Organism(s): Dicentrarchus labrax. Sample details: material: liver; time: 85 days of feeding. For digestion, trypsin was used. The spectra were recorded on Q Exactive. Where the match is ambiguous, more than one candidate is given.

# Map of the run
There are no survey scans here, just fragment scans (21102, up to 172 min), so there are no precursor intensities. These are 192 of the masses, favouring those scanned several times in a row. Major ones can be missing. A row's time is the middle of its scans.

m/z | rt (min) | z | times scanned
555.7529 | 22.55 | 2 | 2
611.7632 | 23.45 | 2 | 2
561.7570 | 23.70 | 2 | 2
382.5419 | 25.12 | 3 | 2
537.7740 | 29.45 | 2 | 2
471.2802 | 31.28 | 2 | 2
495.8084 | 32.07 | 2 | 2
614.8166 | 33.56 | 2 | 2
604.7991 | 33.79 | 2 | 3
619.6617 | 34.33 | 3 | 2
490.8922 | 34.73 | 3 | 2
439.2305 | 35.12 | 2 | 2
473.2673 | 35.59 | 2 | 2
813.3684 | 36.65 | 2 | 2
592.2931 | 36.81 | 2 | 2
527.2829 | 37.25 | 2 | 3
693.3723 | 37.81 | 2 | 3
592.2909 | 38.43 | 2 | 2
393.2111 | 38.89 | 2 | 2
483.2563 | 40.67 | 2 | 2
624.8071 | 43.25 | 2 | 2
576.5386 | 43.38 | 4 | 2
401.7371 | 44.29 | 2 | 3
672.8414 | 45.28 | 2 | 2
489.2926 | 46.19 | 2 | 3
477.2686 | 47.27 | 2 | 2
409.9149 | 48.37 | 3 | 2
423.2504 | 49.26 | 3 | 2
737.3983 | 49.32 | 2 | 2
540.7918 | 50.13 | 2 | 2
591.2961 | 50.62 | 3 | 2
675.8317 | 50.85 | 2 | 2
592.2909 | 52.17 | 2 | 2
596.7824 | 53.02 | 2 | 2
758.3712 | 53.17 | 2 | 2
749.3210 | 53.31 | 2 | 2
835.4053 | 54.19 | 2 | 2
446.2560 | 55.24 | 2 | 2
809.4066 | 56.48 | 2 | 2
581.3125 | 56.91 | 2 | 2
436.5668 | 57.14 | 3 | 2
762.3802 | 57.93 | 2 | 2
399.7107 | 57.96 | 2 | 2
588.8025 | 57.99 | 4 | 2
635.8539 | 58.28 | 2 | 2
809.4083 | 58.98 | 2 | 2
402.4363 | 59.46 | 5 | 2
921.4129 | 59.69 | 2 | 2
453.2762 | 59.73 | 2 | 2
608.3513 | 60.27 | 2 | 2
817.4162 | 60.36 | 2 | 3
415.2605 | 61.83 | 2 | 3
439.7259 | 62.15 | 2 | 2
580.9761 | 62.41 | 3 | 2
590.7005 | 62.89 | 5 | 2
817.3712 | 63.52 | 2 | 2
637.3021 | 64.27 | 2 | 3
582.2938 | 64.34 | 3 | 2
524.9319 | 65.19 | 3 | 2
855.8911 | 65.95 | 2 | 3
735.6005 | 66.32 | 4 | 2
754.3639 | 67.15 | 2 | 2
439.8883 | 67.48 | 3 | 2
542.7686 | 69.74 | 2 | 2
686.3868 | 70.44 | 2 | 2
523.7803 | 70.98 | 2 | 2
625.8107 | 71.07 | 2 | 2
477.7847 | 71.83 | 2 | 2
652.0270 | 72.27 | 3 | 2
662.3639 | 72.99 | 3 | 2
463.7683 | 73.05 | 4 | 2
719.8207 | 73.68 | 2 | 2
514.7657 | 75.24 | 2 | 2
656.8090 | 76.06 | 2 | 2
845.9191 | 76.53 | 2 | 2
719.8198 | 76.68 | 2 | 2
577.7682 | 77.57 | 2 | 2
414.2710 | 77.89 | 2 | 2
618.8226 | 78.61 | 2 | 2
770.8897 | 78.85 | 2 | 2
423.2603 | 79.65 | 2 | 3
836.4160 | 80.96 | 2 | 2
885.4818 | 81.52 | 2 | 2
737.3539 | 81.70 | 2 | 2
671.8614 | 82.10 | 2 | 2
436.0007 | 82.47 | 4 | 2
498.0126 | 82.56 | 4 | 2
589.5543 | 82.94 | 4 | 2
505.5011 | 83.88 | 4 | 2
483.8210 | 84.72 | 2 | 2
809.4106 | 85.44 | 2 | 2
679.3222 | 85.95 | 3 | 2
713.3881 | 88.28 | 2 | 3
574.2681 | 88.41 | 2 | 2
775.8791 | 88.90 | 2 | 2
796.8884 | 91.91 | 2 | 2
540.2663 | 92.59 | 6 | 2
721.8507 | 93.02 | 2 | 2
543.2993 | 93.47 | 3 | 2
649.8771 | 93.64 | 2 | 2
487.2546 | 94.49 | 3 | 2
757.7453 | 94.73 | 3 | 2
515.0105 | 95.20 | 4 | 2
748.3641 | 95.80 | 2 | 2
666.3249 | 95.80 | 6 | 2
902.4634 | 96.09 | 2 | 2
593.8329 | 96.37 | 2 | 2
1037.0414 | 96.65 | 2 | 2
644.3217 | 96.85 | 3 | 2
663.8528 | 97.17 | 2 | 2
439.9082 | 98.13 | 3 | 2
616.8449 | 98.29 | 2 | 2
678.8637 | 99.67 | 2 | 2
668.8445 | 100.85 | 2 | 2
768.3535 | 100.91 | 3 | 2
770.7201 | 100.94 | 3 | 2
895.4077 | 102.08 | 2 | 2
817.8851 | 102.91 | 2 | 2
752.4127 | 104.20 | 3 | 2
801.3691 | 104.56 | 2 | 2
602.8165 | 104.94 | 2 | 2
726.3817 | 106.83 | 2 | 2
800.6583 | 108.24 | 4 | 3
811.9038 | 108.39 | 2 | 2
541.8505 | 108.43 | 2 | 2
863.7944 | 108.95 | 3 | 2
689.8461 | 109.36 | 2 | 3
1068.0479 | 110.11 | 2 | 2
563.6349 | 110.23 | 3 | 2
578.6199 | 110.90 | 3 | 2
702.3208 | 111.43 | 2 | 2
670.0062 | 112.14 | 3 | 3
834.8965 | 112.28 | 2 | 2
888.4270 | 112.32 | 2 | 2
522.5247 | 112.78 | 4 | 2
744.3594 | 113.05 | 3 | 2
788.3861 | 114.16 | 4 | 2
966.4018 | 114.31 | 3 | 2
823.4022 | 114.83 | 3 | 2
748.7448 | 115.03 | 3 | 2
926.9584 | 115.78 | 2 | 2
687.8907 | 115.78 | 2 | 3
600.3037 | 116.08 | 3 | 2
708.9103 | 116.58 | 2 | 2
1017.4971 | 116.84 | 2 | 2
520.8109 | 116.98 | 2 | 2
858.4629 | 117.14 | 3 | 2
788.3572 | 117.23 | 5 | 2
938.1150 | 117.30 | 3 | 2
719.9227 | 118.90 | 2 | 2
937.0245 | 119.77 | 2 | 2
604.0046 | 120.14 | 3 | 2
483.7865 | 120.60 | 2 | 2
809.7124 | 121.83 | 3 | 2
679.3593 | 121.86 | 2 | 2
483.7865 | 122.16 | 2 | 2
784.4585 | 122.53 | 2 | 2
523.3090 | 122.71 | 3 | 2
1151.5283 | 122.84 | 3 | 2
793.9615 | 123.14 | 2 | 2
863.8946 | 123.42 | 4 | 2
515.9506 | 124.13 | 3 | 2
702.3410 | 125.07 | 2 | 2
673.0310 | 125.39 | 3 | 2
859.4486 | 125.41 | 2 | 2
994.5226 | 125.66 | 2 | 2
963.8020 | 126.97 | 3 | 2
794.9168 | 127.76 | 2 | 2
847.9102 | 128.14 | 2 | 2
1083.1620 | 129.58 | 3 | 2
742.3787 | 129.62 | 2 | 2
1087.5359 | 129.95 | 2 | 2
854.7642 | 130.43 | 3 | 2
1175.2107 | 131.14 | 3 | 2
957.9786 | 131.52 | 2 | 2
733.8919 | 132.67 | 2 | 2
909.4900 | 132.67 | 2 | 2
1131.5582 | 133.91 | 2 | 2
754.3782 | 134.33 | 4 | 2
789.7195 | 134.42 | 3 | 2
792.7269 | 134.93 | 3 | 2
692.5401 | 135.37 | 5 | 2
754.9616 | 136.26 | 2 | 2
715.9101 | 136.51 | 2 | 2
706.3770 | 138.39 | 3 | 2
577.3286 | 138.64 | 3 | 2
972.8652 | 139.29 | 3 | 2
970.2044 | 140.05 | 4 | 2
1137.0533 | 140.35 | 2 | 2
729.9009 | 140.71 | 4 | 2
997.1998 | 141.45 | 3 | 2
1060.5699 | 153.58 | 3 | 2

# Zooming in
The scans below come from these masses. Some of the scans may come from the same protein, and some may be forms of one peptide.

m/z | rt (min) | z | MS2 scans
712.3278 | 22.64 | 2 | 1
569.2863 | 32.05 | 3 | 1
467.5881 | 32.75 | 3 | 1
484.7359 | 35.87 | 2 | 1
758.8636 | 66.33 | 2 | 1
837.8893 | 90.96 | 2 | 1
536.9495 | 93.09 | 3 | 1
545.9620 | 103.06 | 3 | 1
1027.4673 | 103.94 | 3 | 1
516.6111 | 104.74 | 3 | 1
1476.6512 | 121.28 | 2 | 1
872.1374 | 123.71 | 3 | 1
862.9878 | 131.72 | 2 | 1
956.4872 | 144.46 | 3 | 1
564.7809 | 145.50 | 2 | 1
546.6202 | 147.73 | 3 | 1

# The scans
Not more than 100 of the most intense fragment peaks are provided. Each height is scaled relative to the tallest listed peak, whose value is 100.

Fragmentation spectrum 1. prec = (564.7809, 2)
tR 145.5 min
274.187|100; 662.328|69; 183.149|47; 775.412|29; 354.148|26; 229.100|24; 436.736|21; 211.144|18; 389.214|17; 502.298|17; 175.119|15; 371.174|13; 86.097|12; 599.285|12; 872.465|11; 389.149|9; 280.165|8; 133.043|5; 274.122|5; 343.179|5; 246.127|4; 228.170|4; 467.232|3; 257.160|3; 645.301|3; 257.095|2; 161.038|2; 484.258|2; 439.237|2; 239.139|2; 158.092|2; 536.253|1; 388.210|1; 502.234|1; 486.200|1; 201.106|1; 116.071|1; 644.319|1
What it could be:
* C(+39.99)LPLC(+57.02)IDVR - leaning
Source protein: Peroxisomal 2,4-dienoyl-CoA reductase [(3E)-enoyl-CoA-producing] (decr2, A0A8C4GJ35), if the peptide is right
Labelled peaks: 175.119 -> y1, 274.187 -> y2, 389.214 -> y3, 502.298 -> y4, 662.328 -> y5, 775.412 -> y6, 388.210 -> y6^2+, 872.465 -> y7, 436.736 -> y7^2+, 257.095 -> b2, 354.148 -> b3, 467.232 -> b4, 158.092 -> y1-NH3, 257.160 -> y2-NH3, 644.319 -> y5-H2O, 645.301 -> y5-NH3, 229.100 -> a2, 439.237 -> a4, 183.149 -> int(LP-CO), 211.144 -> int(LP), 246.127 -> int(LC(+57.02)-CO), 274.122 -> int(LC(+57.02)), 371.174 -> int(PLC(+57.02)), 389.149 -> int(C(+57.02)ID), 484.258 -> int(LPLC(+57.02)), 502.234 -> int(LC(+57.02)ID), 599.285 -> int(PLC(+57.02)ID), 86.097 -> immonium L/I, 133.043 -> immonium C(cam)

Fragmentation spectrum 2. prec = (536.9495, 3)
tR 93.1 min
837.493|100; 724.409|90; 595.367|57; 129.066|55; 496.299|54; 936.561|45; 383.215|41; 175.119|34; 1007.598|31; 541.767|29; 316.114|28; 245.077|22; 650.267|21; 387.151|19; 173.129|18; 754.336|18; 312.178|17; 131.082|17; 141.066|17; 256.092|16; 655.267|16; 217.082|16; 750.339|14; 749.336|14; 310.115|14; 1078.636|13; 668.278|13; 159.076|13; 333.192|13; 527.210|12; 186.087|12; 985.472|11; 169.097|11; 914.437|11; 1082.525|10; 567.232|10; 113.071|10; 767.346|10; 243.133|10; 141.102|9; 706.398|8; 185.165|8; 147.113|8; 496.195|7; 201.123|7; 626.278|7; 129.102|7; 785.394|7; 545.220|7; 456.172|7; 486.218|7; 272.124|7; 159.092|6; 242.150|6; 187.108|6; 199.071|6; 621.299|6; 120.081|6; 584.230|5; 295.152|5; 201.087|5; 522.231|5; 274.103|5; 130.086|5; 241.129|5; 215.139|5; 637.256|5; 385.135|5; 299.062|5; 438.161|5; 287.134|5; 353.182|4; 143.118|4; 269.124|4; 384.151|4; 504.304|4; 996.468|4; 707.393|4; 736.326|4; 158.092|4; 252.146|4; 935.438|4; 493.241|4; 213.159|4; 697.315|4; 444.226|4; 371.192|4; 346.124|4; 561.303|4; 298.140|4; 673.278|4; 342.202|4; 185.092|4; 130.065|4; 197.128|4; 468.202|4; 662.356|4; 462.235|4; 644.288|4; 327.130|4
What it could be:
* GAGTDEAAVIEVLAHR - confident
Source protein: Annexin (anxa4, A0A8P4KQ98)
Labelled peaks: 175.119 -> y1, 312.178 -> y2, 383.215 -> y3, 496.299 -> y4, 595.367 -> y5, 724.409 -> y6, 837.493 -> y7, 936.561 -> y8, 1007.598 -> y9, 504.304 -> y9^2+, 1078.636 -> y10, 129.066 -> b2, 186.087 -> b3, 287.134 -> b4, 673.278 -> b8, 295.152 -> y2-NH3, 706.398 -> y6-H2O, 269.124 -> b4-H2O, 384.151 -> b5-H2O, 584.230 -> b7-H2O, 655.267 -> b8-H2O, 754.336 -> b9-H2O, 996.468 -> b11-H2O, 158.092 -> a3, 131.082 -> int(GT-CO), 141.066 -> int(GT-H2O), 159.076 -> int(GT), 185.165 -> int(VI-CO), 199.071 -> int(TD-H2O), 201.087 -> int(EA), 213.159 -> int(VI), 215.139 -> int(IE-CO), 217.082 -> int(TD), 242.150 -> int(AAV), 243.133 -> int(IE), 245.077 -> int(DE), 256.092 -> int(GTD-H2O), 272.124 -> int(EAA), 274.103 -> int(GTD), 316.114 -> int(DEA), 342.202 -> int(VIE), 346.124 -> int(TDE), 371.192 -> int(EAAV), 387.151 -> int(DEAA)

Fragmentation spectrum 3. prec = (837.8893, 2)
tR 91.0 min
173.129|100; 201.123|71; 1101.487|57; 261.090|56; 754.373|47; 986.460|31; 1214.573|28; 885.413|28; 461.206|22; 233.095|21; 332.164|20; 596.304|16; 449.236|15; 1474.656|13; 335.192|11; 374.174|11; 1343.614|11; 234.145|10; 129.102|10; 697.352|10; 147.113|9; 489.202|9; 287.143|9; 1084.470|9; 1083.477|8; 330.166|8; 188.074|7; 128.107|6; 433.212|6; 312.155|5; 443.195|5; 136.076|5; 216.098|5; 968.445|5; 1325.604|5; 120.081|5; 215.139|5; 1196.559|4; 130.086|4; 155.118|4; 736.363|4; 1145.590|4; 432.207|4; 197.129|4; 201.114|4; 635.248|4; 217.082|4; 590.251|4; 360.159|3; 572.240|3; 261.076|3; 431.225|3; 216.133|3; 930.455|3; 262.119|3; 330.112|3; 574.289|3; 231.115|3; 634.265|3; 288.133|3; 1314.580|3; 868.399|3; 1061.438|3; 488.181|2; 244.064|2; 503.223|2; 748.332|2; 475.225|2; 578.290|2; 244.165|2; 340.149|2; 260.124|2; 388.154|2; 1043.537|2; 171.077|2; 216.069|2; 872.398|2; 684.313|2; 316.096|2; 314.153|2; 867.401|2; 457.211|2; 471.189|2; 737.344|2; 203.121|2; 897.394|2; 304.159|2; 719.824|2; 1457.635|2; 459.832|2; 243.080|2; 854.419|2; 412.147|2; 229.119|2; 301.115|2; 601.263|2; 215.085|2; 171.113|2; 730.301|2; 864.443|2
What it could be:
* TVMEIDTMGTFNTSK - confident
Source protein: Peroxisomal 2,4-dienoyl-CoA reductase [(3E)-enoyl-CoA-producing] (decr2, A0A8C4GJ35)
Labelled peaks: 147.113 -> y1, 234.145 -> y2, 335.192 -> y3, 449.236 -> y4, 596.304 -> y5, 697.352 -> y6, 754.373 -> y7, 885.413 -> y8, 986.460 -> y9, 1101.487 -> y10, 1214.573 -> y11, 1343.614 -> y12, 1474.656 -> y13, 201.123 -> b2, 332.164 -> b3, 461.206 -> b4, 574.289 -> b5, 129.102 -> y1-H2O, 130.086 -> y1-NH3, 216.133 -> y2-H2O, 431.225 -> y4-H2O, 432.207 -> y4-NH3, 578.290 -> y5-H2O, 736.363 -> y7-H2O, 737.344 -> y7-NH3, 867.401 -> y8-H2O, 968.445 -> y9-H2O, 1083.477 -> y10-H2O, 1084.470 -> y10-NH3, 1196.559 -> y11-H2O, 1325.604 -> y12-H2O, 1457.635 -> y13-NH3, 314.153 -> b3-H2O, 443.195 -> b4-H2O, 173.129 -> a2, 433.212 -> a4, 203.121 -> int(VM-CO), 215.085 -> int(TM-H2O), 216.098 -> int(NT), 217.082 -> int(DT), 229.119 -> int(ID), 231.115 -> int(VM), 233.095 -> int(TM), 243.080 -> int(ME-H2O), 261.090 -> int(ME), 262.119 -> int(FN), 312.155 -> int(IDT-H2O), 330.166 -> int(IDT), 360.159 -> int(VME), 374.174 -> int(MEI), 489.202 -> int(MEID), 120.081 -> immonium F

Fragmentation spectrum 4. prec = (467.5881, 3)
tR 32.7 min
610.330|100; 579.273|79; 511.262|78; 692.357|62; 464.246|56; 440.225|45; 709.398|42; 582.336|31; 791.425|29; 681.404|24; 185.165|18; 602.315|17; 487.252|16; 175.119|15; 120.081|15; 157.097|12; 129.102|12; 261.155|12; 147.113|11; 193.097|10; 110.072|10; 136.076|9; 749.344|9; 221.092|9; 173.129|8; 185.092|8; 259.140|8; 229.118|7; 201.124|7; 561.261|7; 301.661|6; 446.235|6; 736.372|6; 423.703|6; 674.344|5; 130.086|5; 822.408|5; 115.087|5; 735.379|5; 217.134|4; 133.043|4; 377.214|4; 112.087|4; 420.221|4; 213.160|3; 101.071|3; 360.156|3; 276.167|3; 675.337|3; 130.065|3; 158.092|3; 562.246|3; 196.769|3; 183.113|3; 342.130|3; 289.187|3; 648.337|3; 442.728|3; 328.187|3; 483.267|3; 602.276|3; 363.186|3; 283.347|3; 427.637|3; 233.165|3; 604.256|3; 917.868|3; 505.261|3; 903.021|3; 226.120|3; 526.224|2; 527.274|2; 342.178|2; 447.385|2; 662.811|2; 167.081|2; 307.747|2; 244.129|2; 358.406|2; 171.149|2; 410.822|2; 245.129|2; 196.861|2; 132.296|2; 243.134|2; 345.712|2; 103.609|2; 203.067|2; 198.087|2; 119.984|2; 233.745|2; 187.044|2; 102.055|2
What it could be:
* RAPDAVVIDSTTR - confident
Source protein: Peroxisomal multifunctional enzyme type 2 (hsd17b4, A0A8C4I4R0)
Labelled peaks: 175.119 -> y1, 276.167 -> y2, 377.214 -> y3, 464.246 -> y4, 579.273 -> y5, 692.357 -> y6, 791.425 -> y7, 440.225 -> b4, 511.262 -> b5, 610.330 -> b6, 709.398 -> b7, 158.092 -> y1-NH3, 259.140 -> y2-NH3, 446.235 -> y4-H2O, 561.261 -> y5-H2O, 562.246 -> y5-NH3, 674.344 -> y6-H2O, 675.337 -> y6-NH3, 483.267 -> a5, 582.336 -> a6, 681.404 -> a7, 185.165 -> int(VI-CO), 201.124 -> int(ID-CO), 203.067 -> int(DS), 213.160 -> int(VI), 229.118 -> int(ID), 328.187 -> int(VID), 112.087 -> immonium R-NH3

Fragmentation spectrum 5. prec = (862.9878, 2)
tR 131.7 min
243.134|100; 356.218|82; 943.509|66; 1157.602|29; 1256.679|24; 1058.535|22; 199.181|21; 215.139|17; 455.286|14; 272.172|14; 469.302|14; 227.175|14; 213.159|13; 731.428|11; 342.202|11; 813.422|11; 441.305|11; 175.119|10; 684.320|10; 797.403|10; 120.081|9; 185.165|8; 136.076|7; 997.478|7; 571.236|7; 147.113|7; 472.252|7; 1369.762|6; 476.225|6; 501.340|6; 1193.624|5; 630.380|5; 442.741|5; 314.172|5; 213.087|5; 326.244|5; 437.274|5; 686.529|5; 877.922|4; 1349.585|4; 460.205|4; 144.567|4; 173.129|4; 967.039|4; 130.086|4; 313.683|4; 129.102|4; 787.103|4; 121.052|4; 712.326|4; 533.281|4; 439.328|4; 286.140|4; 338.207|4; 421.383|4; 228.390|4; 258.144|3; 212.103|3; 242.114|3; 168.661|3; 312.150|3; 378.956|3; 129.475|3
What it could be:
* LELIVVDPDTEQLLK - confident
Source protein: Na(+)/H(+) exchange regulatory cofactor NHE-RF1 (nherf1b, A0A8P4GE43)
Labelled peaks: 147.113 -> y1, 501.340 -> y4, 630.380 -> y5, 731.428 -> y6, 943.509 -> y8, 472.252 -> y8^2+, 1058.535 -> y9, 1157.602 -> y10, 1256.679 -> y11, 1369.762 -> y12, 243.134 -> b2, 356.218 -> b3, 469.302 -> b4, 129.102 -> y1-H2O, 130.086 -> y1-NH3, 338.207 -> b3-H2O, 215.139 -> a2, 441.305 -> a4, 185.165 -> int(IV-CO), 199.181 -> int(LI-CO), 213.087 -> int(DP), 213.159 -> int(IV), 227.175 -> int(LI), 314.172 -> int(VVD), 326.244 -> int(LIV), 455.286 -> int(ELIV), 571.236 -> int(PDTEQ), 684.320 -> int(PDTEQL)

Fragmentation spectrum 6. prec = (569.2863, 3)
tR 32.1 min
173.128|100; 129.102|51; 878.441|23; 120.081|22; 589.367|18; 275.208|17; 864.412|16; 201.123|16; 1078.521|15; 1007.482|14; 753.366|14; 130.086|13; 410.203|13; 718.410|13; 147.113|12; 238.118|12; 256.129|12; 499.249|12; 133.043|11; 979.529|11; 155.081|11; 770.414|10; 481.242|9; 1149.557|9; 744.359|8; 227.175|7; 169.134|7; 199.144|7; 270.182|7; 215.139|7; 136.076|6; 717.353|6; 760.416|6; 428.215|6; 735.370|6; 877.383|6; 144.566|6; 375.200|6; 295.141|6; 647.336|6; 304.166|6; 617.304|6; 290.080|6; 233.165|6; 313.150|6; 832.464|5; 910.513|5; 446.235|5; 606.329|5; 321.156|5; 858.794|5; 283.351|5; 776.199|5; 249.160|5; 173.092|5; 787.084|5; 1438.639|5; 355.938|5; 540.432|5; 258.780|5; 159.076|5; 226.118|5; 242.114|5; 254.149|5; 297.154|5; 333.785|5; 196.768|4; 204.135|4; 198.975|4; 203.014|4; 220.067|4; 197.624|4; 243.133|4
What it could be:
* SLPGTTAAEC(+57.02)ESNLKK - confident
Source protein: Eukaryotic translation initiation factor 4E family member 3 (EIF4E3, E6ZFM3)
Labelled peaks: 147.113 -> y1, 275.208 -> y2, 589.367 -> y5, 718.410 -> y6, 878.441 -> y7, 1007.482 -> y8, 1078.521 -> y9, 1149.557 -> y10, 753.366 -> y14^2+, 201.123 -> b2, 129.102 -> y1-H2O, 130.086 -> y1-NH3, 744.359 -> y14-H2O^2+, 173.128 -> a2, 270.182 -> a3, 238.118 -> int(PGT-H2O), 256.129 -> int(PGT), 428.215 -> int(PGTTA), 499.249 -> int(PGTTAA), 133.043 -> immonium C(cam)
Probable second peptide in the scan: GVFAIQEDKK/2 at m/z 567.81, with 304.166 -> b3, 375.200 -> b4, 647.336 -> y5, 760.416 -> y6

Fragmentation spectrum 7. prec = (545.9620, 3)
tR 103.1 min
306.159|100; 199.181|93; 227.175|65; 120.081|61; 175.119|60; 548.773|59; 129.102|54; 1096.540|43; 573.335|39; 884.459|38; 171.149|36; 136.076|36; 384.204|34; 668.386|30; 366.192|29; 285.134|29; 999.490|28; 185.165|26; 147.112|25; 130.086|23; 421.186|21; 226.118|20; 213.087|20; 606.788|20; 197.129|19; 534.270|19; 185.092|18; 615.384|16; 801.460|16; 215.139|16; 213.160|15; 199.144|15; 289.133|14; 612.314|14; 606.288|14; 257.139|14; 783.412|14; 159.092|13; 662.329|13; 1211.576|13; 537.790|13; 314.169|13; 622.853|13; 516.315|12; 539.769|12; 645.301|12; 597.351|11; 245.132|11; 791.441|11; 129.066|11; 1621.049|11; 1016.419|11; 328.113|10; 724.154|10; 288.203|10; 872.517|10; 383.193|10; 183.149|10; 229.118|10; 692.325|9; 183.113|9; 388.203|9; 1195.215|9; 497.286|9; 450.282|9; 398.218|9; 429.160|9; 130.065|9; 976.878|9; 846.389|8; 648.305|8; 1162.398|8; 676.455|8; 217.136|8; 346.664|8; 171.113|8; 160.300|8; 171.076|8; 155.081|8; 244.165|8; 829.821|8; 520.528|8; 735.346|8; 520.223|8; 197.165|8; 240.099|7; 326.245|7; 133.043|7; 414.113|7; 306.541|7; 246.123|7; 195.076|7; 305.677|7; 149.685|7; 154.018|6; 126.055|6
What it could be:
* LLVVDPDTDAFFKR - confident
Source protein: Na(+)/H(+) exchange regulatory cofactor NHE-RF1 (nherf1b, A0A8P4GE43)
Labelled peaks: 175.119 -> y1, 450.282 -> y3, 597.351 -> y4, 668.386 -> y5, 783.412 -> y6, 884.459 -> y7, 999.490 -> y8, 1096.540 -> y9, 548.773 -> y9^2+, 1211.576 -> y10, 606.288 -> y10^2+, 227.175 -> b2, 326.245 -> b3, 539.769 -> y9-H2O^2+, 199.181 -> a2, 314.169 -> int(VVD), 328.113 -> int(DPD), 429.160 -> int(DPDT), 120.081 -> immonium F, 606.788 -> y10^2+ isotope

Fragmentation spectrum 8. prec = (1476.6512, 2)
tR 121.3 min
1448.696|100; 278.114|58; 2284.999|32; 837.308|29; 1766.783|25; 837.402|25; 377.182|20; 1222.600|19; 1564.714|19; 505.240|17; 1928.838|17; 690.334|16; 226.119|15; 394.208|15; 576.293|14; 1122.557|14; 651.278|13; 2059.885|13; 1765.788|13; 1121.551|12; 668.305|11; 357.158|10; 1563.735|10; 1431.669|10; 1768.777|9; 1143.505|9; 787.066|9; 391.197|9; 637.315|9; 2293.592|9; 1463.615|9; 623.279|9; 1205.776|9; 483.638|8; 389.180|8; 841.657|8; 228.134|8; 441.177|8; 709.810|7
What it could be:
* YNVQYPQMYSDDPETGNIFNC(+57.02)IQR - confident
Source protein: Glutathione S-transferase 3, mitochondrial (mgst3a, A0A8C4FA87)
Labelled peaks: 576.293 -> y4, 690.334 -> y5, 837.402 -> y6, 1121.551 -> y9, 1222.600 -> y10, 1448.696 -> y12, 1563.735 -> y13, 1765.788 -> y15, 1928.838 -> y16, 2059.885 -> y17, 2284.999 -> y19, 278.114 -> b2, 377.182 -> b3, 505.240 -> b4, 668.305 -> b5, 1431.669 -> y12-NH3, 651.278 -> b5-NH3, 226.119 -> int(PQ), 228.134 -> int(VQ), 357.158 -> int(PQM), 389.180 -> int(QYP), 391.197 -> int(VQY), 1122.557 -> y9 isotope, 1766.783 -> y15 isotope

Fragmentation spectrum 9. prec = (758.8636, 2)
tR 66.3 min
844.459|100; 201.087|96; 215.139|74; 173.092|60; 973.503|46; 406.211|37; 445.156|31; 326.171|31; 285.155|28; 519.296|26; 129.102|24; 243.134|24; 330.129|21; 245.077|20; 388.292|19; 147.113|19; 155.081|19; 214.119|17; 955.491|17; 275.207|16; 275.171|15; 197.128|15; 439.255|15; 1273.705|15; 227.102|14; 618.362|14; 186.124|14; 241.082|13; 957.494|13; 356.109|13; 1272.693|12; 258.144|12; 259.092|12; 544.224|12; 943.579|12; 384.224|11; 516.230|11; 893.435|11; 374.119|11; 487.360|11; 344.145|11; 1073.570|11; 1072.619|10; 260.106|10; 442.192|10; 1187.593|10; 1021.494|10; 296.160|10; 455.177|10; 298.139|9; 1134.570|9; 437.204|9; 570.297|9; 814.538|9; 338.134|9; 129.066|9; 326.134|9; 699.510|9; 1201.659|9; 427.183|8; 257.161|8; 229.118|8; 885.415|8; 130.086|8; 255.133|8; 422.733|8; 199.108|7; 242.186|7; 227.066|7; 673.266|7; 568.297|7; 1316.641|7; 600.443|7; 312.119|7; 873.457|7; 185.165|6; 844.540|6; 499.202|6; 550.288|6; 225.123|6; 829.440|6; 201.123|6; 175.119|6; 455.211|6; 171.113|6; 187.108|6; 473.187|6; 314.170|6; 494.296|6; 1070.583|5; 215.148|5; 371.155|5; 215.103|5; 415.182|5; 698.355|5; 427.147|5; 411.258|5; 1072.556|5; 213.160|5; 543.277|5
What it could be:
* AEEDVEPEVIMQK - confident
Source protein: Drebrin-like b (dbnlb, A0A8C4GRD0)
Labelled peaks: 147.113 -> y1, 275.171 -> y2, 406.211 -> y3, 519.296 -> y4, 618.362 -> y5, 844.459 -> y7, 422.733 -> y7^2+, 973.503 -> y8, 1187.593 -> y10, 1316.641 -> y11, 201.087 -> b2, 330.129 -> b3, 445.156 -> b4, 544.224 -> b5, 673.266 -> b6, 129.102 -> y1-H2O, 130.086 -> y1-NH3, 257.161 -> y2-H2O, 258.144 -> y2-NH3, 955.491 -> y8-H2O, 312.119 -> b3-H2O, 427.147 -> b4-H2O, 173.092 -> a2, 516.230 -> a5, 326.134 -> int(EDV-H2O), 326.171 -> int(VEP), 344.145 -> int(EDV), 356.109 -> int(EED-H2O), 374.119 -> int(EED), 439.255 -> int(PEVI), 455.211 -> int(VEPE), 473.187 -> int(EEDV), 570.297 -> int(PEVIM), 698.355 -> int(PEVIMQ)

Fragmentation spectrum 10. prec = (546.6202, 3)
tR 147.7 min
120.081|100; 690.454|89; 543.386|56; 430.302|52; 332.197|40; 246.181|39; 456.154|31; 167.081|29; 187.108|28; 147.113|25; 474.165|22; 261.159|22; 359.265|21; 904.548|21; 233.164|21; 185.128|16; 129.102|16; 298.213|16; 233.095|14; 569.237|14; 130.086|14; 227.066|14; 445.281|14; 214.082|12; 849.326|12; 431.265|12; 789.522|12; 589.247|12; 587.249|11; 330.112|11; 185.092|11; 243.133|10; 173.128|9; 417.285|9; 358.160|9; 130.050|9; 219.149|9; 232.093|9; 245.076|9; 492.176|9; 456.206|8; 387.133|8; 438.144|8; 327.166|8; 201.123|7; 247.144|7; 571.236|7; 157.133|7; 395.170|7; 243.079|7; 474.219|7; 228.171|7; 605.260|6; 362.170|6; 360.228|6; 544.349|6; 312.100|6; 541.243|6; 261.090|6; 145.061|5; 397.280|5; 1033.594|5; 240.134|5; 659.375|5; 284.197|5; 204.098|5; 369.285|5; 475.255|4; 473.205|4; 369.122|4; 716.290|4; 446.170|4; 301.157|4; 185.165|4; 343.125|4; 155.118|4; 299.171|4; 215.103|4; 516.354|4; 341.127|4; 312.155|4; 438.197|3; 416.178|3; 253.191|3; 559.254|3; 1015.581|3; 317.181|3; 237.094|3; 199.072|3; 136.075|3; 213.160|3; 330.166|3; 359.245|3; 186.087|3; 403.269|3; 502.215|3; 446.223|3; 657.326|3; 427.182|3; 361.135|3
What it could be:
* EMSGSLEDVFLAIVK - confident
Source protein: Annexin (anxa4, A0A8P4KQ98)
Labelled peaks: 147.113 -> y1, 246.181 -> y2, 359.265 -> y3, 430.302 -> y4, 543.386 -> y5, 690.454 -> y6, 789.522 -> y7, 904.548 -> y8, 1033.594 -> y9, 261.090 -> b2, 492.176 -> b5, 605.260 -> b6, 849.326 -> b8, 129.102 -> y1-H2O, 130.086 -> y1-NH3, 228.171 -> y2-H2O, 1015.581 -> y9-H2O, 243.079 -> b2-H2O, 330.112 -> b3-H2O, 387.133 -> b4-H2O, 474.165 -> b5-H2O, 587.249 -> b6-H2O, 716.290 -> b7-H2O, 233.095 -> a2, 145.061 -> int(SG), 157.133 -> int(LA-CO), 173.128 -> int(SL-CO), 185.128 -> int(LA), 185.165 -> int(IV-CO), 187.108 -> int(DV-CO), 201.123 -> int(SL), 213.160 -> int(IV), 214.082 -> int(SGS-H2O), 215.103 -> int(DV), 219.149 -> int(VF-CO), 227.066 -> int(ED-H2O), 232.093 -> int(SGS), 233.164 -> int(FL-CO), 243.133 -> int(LE), 245.076 -> int(ED), 247.144 -> int(VF), 261.159 -> int(FL), 284.197 -> int(AIV), 298.213 -> int(LAI), 312.155 -> int(SLE-H2O), 330.166 -> int(SLE), 332.197 -> int(FLA), 358.160 -> int(LED), 360.228 -> int(VFL), 362.170 -> int(DVF), 397.280 -> int(LAIV), 431.265 -> int(VFLA), 445.281 -> int(FLAI), 475.255 -> int(DVFL), 120.081 -> immonium F

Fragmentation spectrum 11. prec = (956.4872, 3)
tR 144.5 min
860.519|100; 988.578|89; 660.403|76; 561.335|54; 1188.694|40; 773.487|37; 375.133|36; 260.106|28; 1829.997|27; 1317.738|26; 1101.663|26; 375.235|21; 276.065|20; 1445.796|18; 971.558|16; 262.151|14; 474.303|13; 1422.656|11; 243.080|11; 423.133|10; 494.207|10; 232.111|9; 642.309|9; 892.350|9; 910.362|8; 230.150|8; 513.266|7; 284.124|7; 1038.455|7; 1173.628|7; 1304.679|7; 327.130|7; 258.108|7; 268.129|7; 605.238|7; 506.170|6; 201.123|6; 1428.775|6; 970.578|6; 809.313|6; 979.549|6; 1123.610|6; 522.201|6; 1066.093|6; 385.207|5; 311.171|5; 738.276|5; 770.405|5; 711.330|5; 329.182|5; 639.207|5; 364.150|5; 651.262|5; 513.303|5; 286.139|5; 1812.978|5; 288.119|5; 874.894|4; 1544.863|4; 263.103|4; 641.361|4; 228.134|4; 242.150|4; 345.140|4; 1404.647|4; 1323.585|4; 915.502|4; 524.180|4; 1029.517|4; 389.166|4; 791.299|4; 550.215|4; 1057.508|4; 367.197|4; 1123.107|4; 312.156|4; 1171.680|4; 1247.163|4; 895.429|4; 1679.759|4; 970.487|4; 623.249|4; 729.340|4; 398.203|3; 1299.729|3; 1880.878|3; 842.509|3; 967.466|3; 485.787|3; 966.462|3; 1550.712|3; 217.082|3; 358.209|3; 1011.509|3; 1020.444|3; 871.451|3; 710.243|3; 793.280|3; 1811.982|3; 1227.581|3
What it could be:
* VC(+57.02)DFTDATKPSTVQESLQSIVSVLSR - confident
Source protein: Peroxisomal multifunctional enzyme type 2 (hsd17b4, A0A8C4I4R0)
Labelled peaks: 262.151 -> y2, 375.235 -> y3, 474.303 -> y4, 561.335 -> y5, 660.403 -> y6, 773.487 -> y7, 860.519 -> y8, 988.578 -> y9, 1101.663 -> y10, 1188.694 -> y11, 1317.738 -> y12, 1445.796 -> y13, 1544.863 -> y14, 1829.997 -> y17, 915.502 -> y17^2+, 979.549 -> y18^2+, 1123.107 -> y21^2+, 1173.628 -> y22^2+, 1247.163 -> y23^2+, 1304.679 -> y24^2+, 260.106 -> b2, 375.133 -> b3, 522.201 -> b4, 623.249 -> b5, 738.276 -> b6, 809.313 -> b7, 910.362 -> b8, 1038.455 -> b9, 1323.585 -> b12, 1422.656 -> b13, 1550.712 -> b14, 1679.759 -> b15, 358.209 -> y3-NH3, 842.509 -> y8-H2O, 971.558 -> y9-NH3, 485.787 -> y9-H2O^2+, 1299.729 -> y12-H2O, 1428.775 -> y13-NH3, 1811.982 -> y17-H2O, 1812.978 -> y17-NH3, 605.238 -> b5-H2O, 791.299 -> b7-H2O, 892.350 -> b8-H2O, 1020.444 -> b9-H2O, 1404.647 -> b13-H2O, 874.894 -> b16-H2O^2+, 232.111 -> a2, 494.207 -> a4, 201.123 -> int(TV), 217.082 -> int(TD), 228.134 -> int(VQ), 230.150 -> int(TK), 242.150 -> int(LQ), 258.108 -> int(QE), 263.103 -> int(DF), 268.129 -> int(PST-H2O), 276.065 -> int(C(+57.02)D), 286.139 -> int(PST), 288.119 -> int(TDA), 311.171 -> int(TVQ-H2O), 327.130 -> int(QES-H2O), 329.182 -> int(TVQ), 345.140 -> int(QES), 364.150 -> int(DFT), 385.207 -> int(PSTV), 389.166 -> int(TDAT), 423.133 -> int(C(+57.02)DF), 513.266 -> int(PSTVQ), 524.180 -> int(C(+57.02)DFT), 642.309 -> int(PSTVQE), 1123.610 -> y21^2+ isotope

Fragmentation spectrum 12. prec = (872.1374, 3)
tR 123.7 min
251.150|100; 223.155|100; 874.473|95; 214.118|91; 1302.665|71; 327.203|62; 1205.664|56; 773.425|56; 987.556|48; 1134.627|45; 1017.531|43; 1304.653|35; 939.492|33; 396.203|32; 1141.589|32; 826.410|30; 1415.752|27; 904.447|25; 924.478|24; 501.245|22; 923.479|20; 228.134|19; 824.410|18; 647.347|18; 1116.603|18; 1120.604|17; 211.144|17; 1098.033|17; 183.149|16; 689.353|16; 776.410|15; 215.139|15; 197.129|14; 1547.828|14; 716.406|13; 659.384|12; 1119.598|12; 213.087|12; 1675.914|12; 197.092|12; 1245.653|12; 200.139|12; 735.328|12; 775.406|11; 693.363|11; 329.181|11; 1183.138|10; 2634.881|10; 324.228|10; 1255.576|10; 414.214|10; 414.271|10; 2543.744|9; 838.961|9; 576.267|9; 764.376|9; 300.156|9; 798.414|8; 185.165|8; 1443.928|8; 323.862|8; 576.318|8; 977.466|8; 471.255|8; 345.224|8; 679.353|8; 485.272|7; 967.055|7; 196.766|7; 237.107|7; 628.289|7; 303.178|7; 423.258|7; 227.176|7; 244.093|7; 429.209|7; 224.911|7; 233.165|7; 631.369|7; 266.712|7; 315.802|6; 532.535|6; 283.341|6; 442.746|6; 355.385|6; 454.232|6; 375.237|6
What it could be:
* HIYSPDLLKDQVAFITGGGSGIGLR - confident
Source protein: Peroxisomal 2,4-dienoyl-CoA reductase [(3E)-enoyl-CoA-producing] (decr2, A0A8C4GJ35)
Labelled peaks: 345.224 -> y3, 659.384 -> y7, 716.406 -> y8, 773.425 -> y9, 874.473 -> y10, 987.556 -> y11, 1134.627 -> y12, 1205.664 -> y13, 1547.828 -> y16, 1675.914 -> y17, 251.150 -> b2, 414.214 -> b3, 501.245 -> b4, 826.410 -> b7, 939.492 -> b8, 485.272 -> y11-H2O^2+, 1415.752 -> y15-NH3, 396.203 -> b3-H2O, 223.155 -> a2, 798.414 -> a7, 197.129 -> int(IT-H2O), 200.139 -> int(QV-CO), 213.087 -> int(PD), 215.139 -> int(IT), 227.176 -> int(LL), 228.134 -> int(QV), 244.093 -> int(DQ), 329.181 -> int(ITGG), 471.255 -> int(KDQV)

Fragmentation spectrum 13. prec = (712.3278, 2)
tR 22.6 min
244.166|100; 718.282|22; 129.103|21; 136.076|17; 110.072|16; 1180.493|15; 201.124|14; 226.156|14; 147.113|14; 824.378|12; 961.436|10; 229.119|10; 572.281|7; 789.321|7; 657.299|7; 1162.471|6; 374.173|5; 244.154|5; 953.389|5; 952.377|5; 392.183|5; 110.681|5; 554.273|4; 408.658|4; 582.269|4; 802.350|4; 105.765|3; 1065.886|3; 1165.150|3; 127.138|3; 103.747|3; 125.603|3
What it could be:
* EVYAHGYSTGDPK - confident
Source protein: Glutathione S-transferase 3, mitochondrial (mgst3a, A0A8C4FA87)
Labelled peaks: 147.113 -> y1, 244.166 -> y2, 824.378 -> y8, 961.436 -> y9, 229.119 -> b2, 392.183 -> b3, 657.299 -> b6, 1180.493 -> b11, 129.103 -> y1-H2O, 226.156 -> y2-H2O, 374.173 -> b3-H2O, 582.269 -> b5-H2O, 802.350 -> b7-H2O, 201.124 -> a2, 110.072 -> immonium H, 136.076 -> immonium Y

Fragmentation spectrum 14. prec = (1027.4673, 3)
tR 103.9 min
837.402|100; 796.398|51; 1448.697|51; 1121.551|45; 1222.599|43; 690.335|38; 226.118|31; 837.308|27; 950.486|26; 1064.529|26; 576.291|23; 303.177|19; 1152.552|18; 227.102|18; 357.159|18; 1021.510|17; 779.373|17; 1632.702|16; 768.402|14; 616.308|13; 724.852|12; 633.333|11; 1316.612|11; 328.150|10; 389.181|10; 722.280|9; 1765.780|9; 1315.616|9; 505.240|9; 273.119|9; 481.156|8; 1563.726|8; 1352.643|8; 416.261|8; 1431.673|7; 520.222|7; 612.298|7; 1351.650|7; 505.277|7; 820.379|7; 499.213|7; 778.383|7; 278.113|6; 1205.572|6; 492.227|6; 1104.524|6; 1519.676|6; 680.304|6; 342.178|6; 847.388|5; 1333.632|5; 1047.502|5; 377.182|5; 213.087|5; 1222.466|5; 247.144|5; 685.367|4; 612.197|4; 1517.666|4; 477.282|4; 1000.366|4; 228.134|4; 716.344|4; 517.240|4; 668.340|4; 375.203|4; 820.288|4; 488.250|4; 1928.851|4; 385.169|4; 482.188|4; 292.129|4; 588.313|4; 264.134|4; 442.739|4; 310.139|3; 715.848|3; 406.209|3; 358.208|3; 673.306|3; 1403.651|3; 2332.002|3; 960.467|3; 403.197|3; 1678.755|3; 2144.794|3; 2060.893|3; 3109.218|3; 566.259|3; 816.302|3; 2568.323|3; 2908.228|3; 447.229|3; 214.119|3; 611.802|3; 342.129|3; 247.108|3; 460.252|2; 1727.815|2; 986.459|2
Relative to scan 8, the neutral mass is about 128.09 Da heavier. The peaks in common include that scan's y5, y6, y9, y10, y12, y13, y15 and y16. Moved by the same mass: scan 8's b2 to 406.209 (b3 here), b3 to 505.277 (b4 here), b4 to 633.333 (b5 here), b5 to 796.398 (b6 here).
What it could be:
* KYNVQYPQMYSDDPETGNIFNC(+57.02)IQR - confident
Source protein: Glutathione S-transferase 3, mitochondrial (mgst3a, A0A8C4FA87)
Labelled peaks: 303.177 -> y2, 416.261 -> y3, 576.291 -> y4, 690.335 -> y5, 837.402 -> y6, 950.486 -> y7, 1064.529 -> y8, 1121.551 -> y9, 1222.599 -> y10, 611.802 -> y10^2+, 1351.650 -> y11, 1448.697 -> y12, 724.852 -> y12^2+, 1563.726 -> y13, 1678.755 -> y14, 1765.780 -> y15, 1928.851 -> y16, 406.209 -> b3, 505.277 -> b4, 633.333 -> b5, 796.398 -> b6, 447.229 -> b7^2+, 1021.510 -> b8, 1152.552 -> b9, 1315.616 -> b10, 1517.666 -> b12, 1632.702 -> b13, 673.306 -> y5-NH3, 820.379 -> y6-NH3, 1047.502 -> y8-NH3, 1104.524 -> y9-NH3, 1205.572 -> y10-NH3, 1333.632 -> y11-H2O, 1431.673 -> y12-NH3, 715.848 -> y12-H2O^2+, 716.344 -> y12-NH3^2+, 389.181 -> b3-NH3, 488.250 -> b4-NH3, 616.308 -> b5-NH3, 778.383 -> b6-H2O, 779.373 -> b6-NH3, 477.282 -> a4, 768.402 -> a6, 213.087 -> int(DP), 214.119 -> int(NV), 226.118 -> int(PQ), 227.102 -> int(PE), 228.134 -> int(VQ), 264.134 -> int(QY-CO), 273.119 -> int(TGN), 278.113 -> int(YN), 292.129 -> int(QY), 310.139 -> int(PET-H2O), 328.150 -> int(PET), 342.129 -> int(DPE), 342.178 -> int(NVQ), 357.159 -> int(PQM), 375.203 -> int(NIF), 377.182 -> int(YNV), 385.169 -> int(PETG), 481.156 -> int(YSDD), 499.213 -> int(PETGN), 505.240 -> int(YNVQ), 517.240 -> int(QYPQ), 520.222 -> int(YPQM), 612.298 -> int(PETGNI), 722.280 -> int(PQMYSD), 1316.612 -> b10 isotope, 1352.643 -> y11 isotope

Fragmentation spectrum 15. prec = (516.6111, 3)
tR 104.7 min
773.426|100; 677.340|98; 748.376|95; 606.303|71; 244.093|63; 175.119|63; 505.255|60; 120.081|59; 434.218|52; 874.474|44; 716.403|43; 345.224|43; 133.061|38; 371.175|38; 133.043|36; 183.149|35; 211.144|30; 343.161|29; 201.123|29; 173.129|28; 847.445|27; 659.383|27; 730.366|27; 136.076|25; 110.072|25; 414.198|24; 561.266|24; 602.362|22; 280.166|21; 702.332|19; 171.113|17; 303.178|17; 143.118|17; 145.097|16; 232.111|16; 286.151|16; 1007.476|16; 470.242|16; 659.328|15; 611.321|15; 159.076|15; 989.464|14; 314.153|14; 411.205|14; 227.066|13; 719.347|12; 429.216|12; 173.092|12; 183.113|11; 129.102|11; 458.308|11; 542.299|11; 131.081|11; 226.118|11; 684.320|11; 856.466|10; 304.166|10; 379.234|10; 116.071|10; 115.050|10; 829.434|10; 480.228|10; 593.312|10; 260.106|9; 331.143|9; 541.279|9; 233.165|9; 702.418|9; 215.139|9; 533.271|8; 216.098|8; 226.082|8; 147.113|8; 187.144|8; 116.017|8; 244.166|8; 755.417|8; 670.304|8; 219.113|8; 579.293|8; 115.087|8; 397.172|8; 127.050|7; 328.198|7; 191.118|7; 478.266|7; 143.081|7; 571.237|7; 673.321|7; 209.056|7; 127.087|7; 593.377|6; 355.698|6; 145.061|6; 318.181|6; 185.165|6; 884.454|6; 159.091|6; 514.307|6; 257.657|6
Relative to scan 12, the neutral mass is about 1066.58 Da lighter. Recurring here: that scan's y3, y7, y8, y9 and y10.
What it could be:
* DQVAFITGGGSGIGLR - confident
Source protein: Peroxisomal 2,4-dienoyl-CoA reductase [(3E)-enoyl-CoA-producing] (decr2, A0A8C4GJ35)
Labelled peaks: 175.119 -> y1, 345.224 -> y3, 458.308 -> y4, 602.362 -> y6, 659.383 -> y7, 716.403 -> y8, 773.426 -> y9, 874.474 -> y10, 478.266 -> y15^3+, 244.093 -> b2, 343.161 -> b3, 414.198 -> b4, 561.266 -> b5, 328.198 -> y3-NH3, 755.417 -> y9-H2O, 856.466 -> y10-H2O, 226.082 -> b2-H2O, 227.066 -> b2-NH3, 397.172 -> b4-NH3, 216.098 -> a2, 533.271 -> a5, 318.181 -> int(VAF), 120.081 -> immonium F
Probable second peptide in the scan: LSMPLC(+57.02)VAATAMQR/3 at m/z 516.93, with 201.123 -> b2, 303.178 -> y2, 429.216 -> b4, 434.218 -> y3, 505.255 -> y4, 542.299 -> b5, 606.303 -> y5, 677.340 -> y6, 702.332 -> b6, 748.376 -> y7, 847.445 -> y8, 1007.476 -> y9

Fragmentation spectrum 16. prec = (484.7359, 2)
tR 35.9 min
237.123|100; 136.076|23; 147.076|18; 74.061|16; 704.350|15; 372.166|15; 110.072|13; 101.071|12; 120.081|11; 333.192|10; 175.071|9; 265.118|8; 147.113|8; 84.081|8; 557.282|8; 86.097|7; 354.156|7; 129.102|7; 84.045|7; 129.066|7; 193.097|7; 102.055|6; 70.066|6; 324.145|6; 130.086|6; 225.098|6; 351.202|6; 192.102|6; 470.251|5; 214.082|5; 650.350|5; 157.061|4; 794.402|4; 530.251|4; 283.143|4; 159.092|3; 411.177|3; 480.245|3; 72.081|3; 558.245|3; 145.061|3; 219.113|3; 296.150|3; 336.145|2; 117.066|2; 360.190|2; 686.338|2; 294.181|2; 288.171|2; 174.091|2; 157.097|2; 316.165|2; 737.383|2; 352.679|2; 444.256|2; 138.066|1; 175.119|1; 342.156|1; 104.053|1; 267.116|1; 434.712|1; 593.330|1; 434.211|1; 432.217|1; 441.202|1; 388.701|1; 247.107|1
What it could be:
* TYFSHWK - confident
Source protein: MN-Alpha2 (A0A1L6V006)
Labelled peaks: 147.113 -> y1, 333.192 -> y2, 470.251 -> y3, 557.282 -> y4, 704.350 -> y5, 352.679 -> y5^2+, 434.211 -> y6^2+, 265.118 -> b2, 129.102 -> y1-H2O, 130.086 -> y1-NH3, 316.165 -> y2-NH3, 686.338 -> y5-H2O, 247.107 -> b2-H2O, 74.061 -> a1, 237.123 -> a2, 225.098 -> int(SH), 296.150 -> int(HW-CO), 324.145 -> int(HW), 354.156 -> int(FSH-H2O), 372.166 -> int(FSH), 411.177 -> int(SHW), 558.245 -> int(FSHW), 84.081 -> immonium K-NH3, 110.072 -> immonium H, 120.081 -> immonium F, 136.076 -> immonium Y, 159.092 -> immonium W, 434.712 -> y6^2+ isotope

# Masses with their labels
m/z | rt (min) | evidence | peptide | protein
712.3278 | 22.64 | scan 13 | EVYAHGYSTGDPK | mgst3a
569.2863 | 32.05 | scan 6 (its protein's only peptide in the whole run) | SLPGTTAAEC(+57.02)ESNLKK | EIF4E3 (rests on one peptide)
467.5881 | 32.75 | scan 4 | RAPDAVVIDSTTR | hsd17b4
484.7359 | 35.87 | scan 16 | TYFSHWK | MN-Alpha2 (A0A1L6V006)
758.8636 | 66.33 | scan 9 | AEEDVEPEVIMQK | dbnlb
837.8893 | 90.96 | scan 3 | TVMEIDTMGTFNTSK | decr2
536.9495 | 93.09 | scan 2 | GAGTDEAAVIEVLAHR | anxa4
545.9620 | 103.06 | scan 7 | LLVVDPDTDAFFKR | nherf1b
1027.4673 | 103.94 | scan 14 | KYNVQYPQMYSDDPETGNIFNC(+57.02)IQR | mgst3a
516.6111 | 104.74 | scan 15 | DQVAFITGGGSGIGLR | decr2
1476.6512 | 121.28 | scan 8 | YNVQYPQMYSDDPETGNIFNC(+57.02)IQR | mgst3a
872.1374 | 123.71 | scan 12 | HIYSPDLLKDQVAFITGGGSGIGLR | decr2
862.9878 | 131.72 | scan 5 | LELIVVDPDTEQLLK | nherf1b
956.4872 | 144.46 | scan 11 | VC(+57.02)DFTDATKPSTVQESLQSIVSVLSR | hsd17b4
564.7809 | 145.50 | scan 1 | C(+39.99)LPLC(+57.02)IDVR (uncertain) | decr2, if the peptide is right
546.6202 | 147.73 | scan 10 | EMSGSLEDVFLAIVK | anxa4

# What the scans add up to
- Scans 2 and 10: 2 peptides of Annexin (anxa4, A0A8P4KQ98). These scans cover residues 31-46 and 229-243 of its 320 residues.
- Scans 3, 12 and 15: 3 peptides of Peroxisomal 2,4-dienoyl-CoA reductase [(3E)-enoyl-CoA-producing] (decr2, A0A8C4GJ35). These scans cover residues 26-50 and 139-153 of its 300 residues. Scan 1 may belong here too.
- Scans 4 and 11: 2 peptides of Peroxisomal multifunctional enzyme type 2 (hsd17b4, A0A8C4I4R0). These scans cover residues 274-299 and 485-497 of its 734 residues.
- Scans 5 and 7: 2 peptides of Na(+)/H(+) exchange regulatory cofactor NHE-RF1 (nherf1b, A0A8P4GE43). These scans cover residues 84-98 and 288-301 of its 412 residues.
- Scans 8, 13 and 14: 3 peptides of Glutathione S-transferase 3, mitochondrial (mgst3a, A0A8C4FA87). These scans cover residues 145-169 and 208-220 of its 263 residues.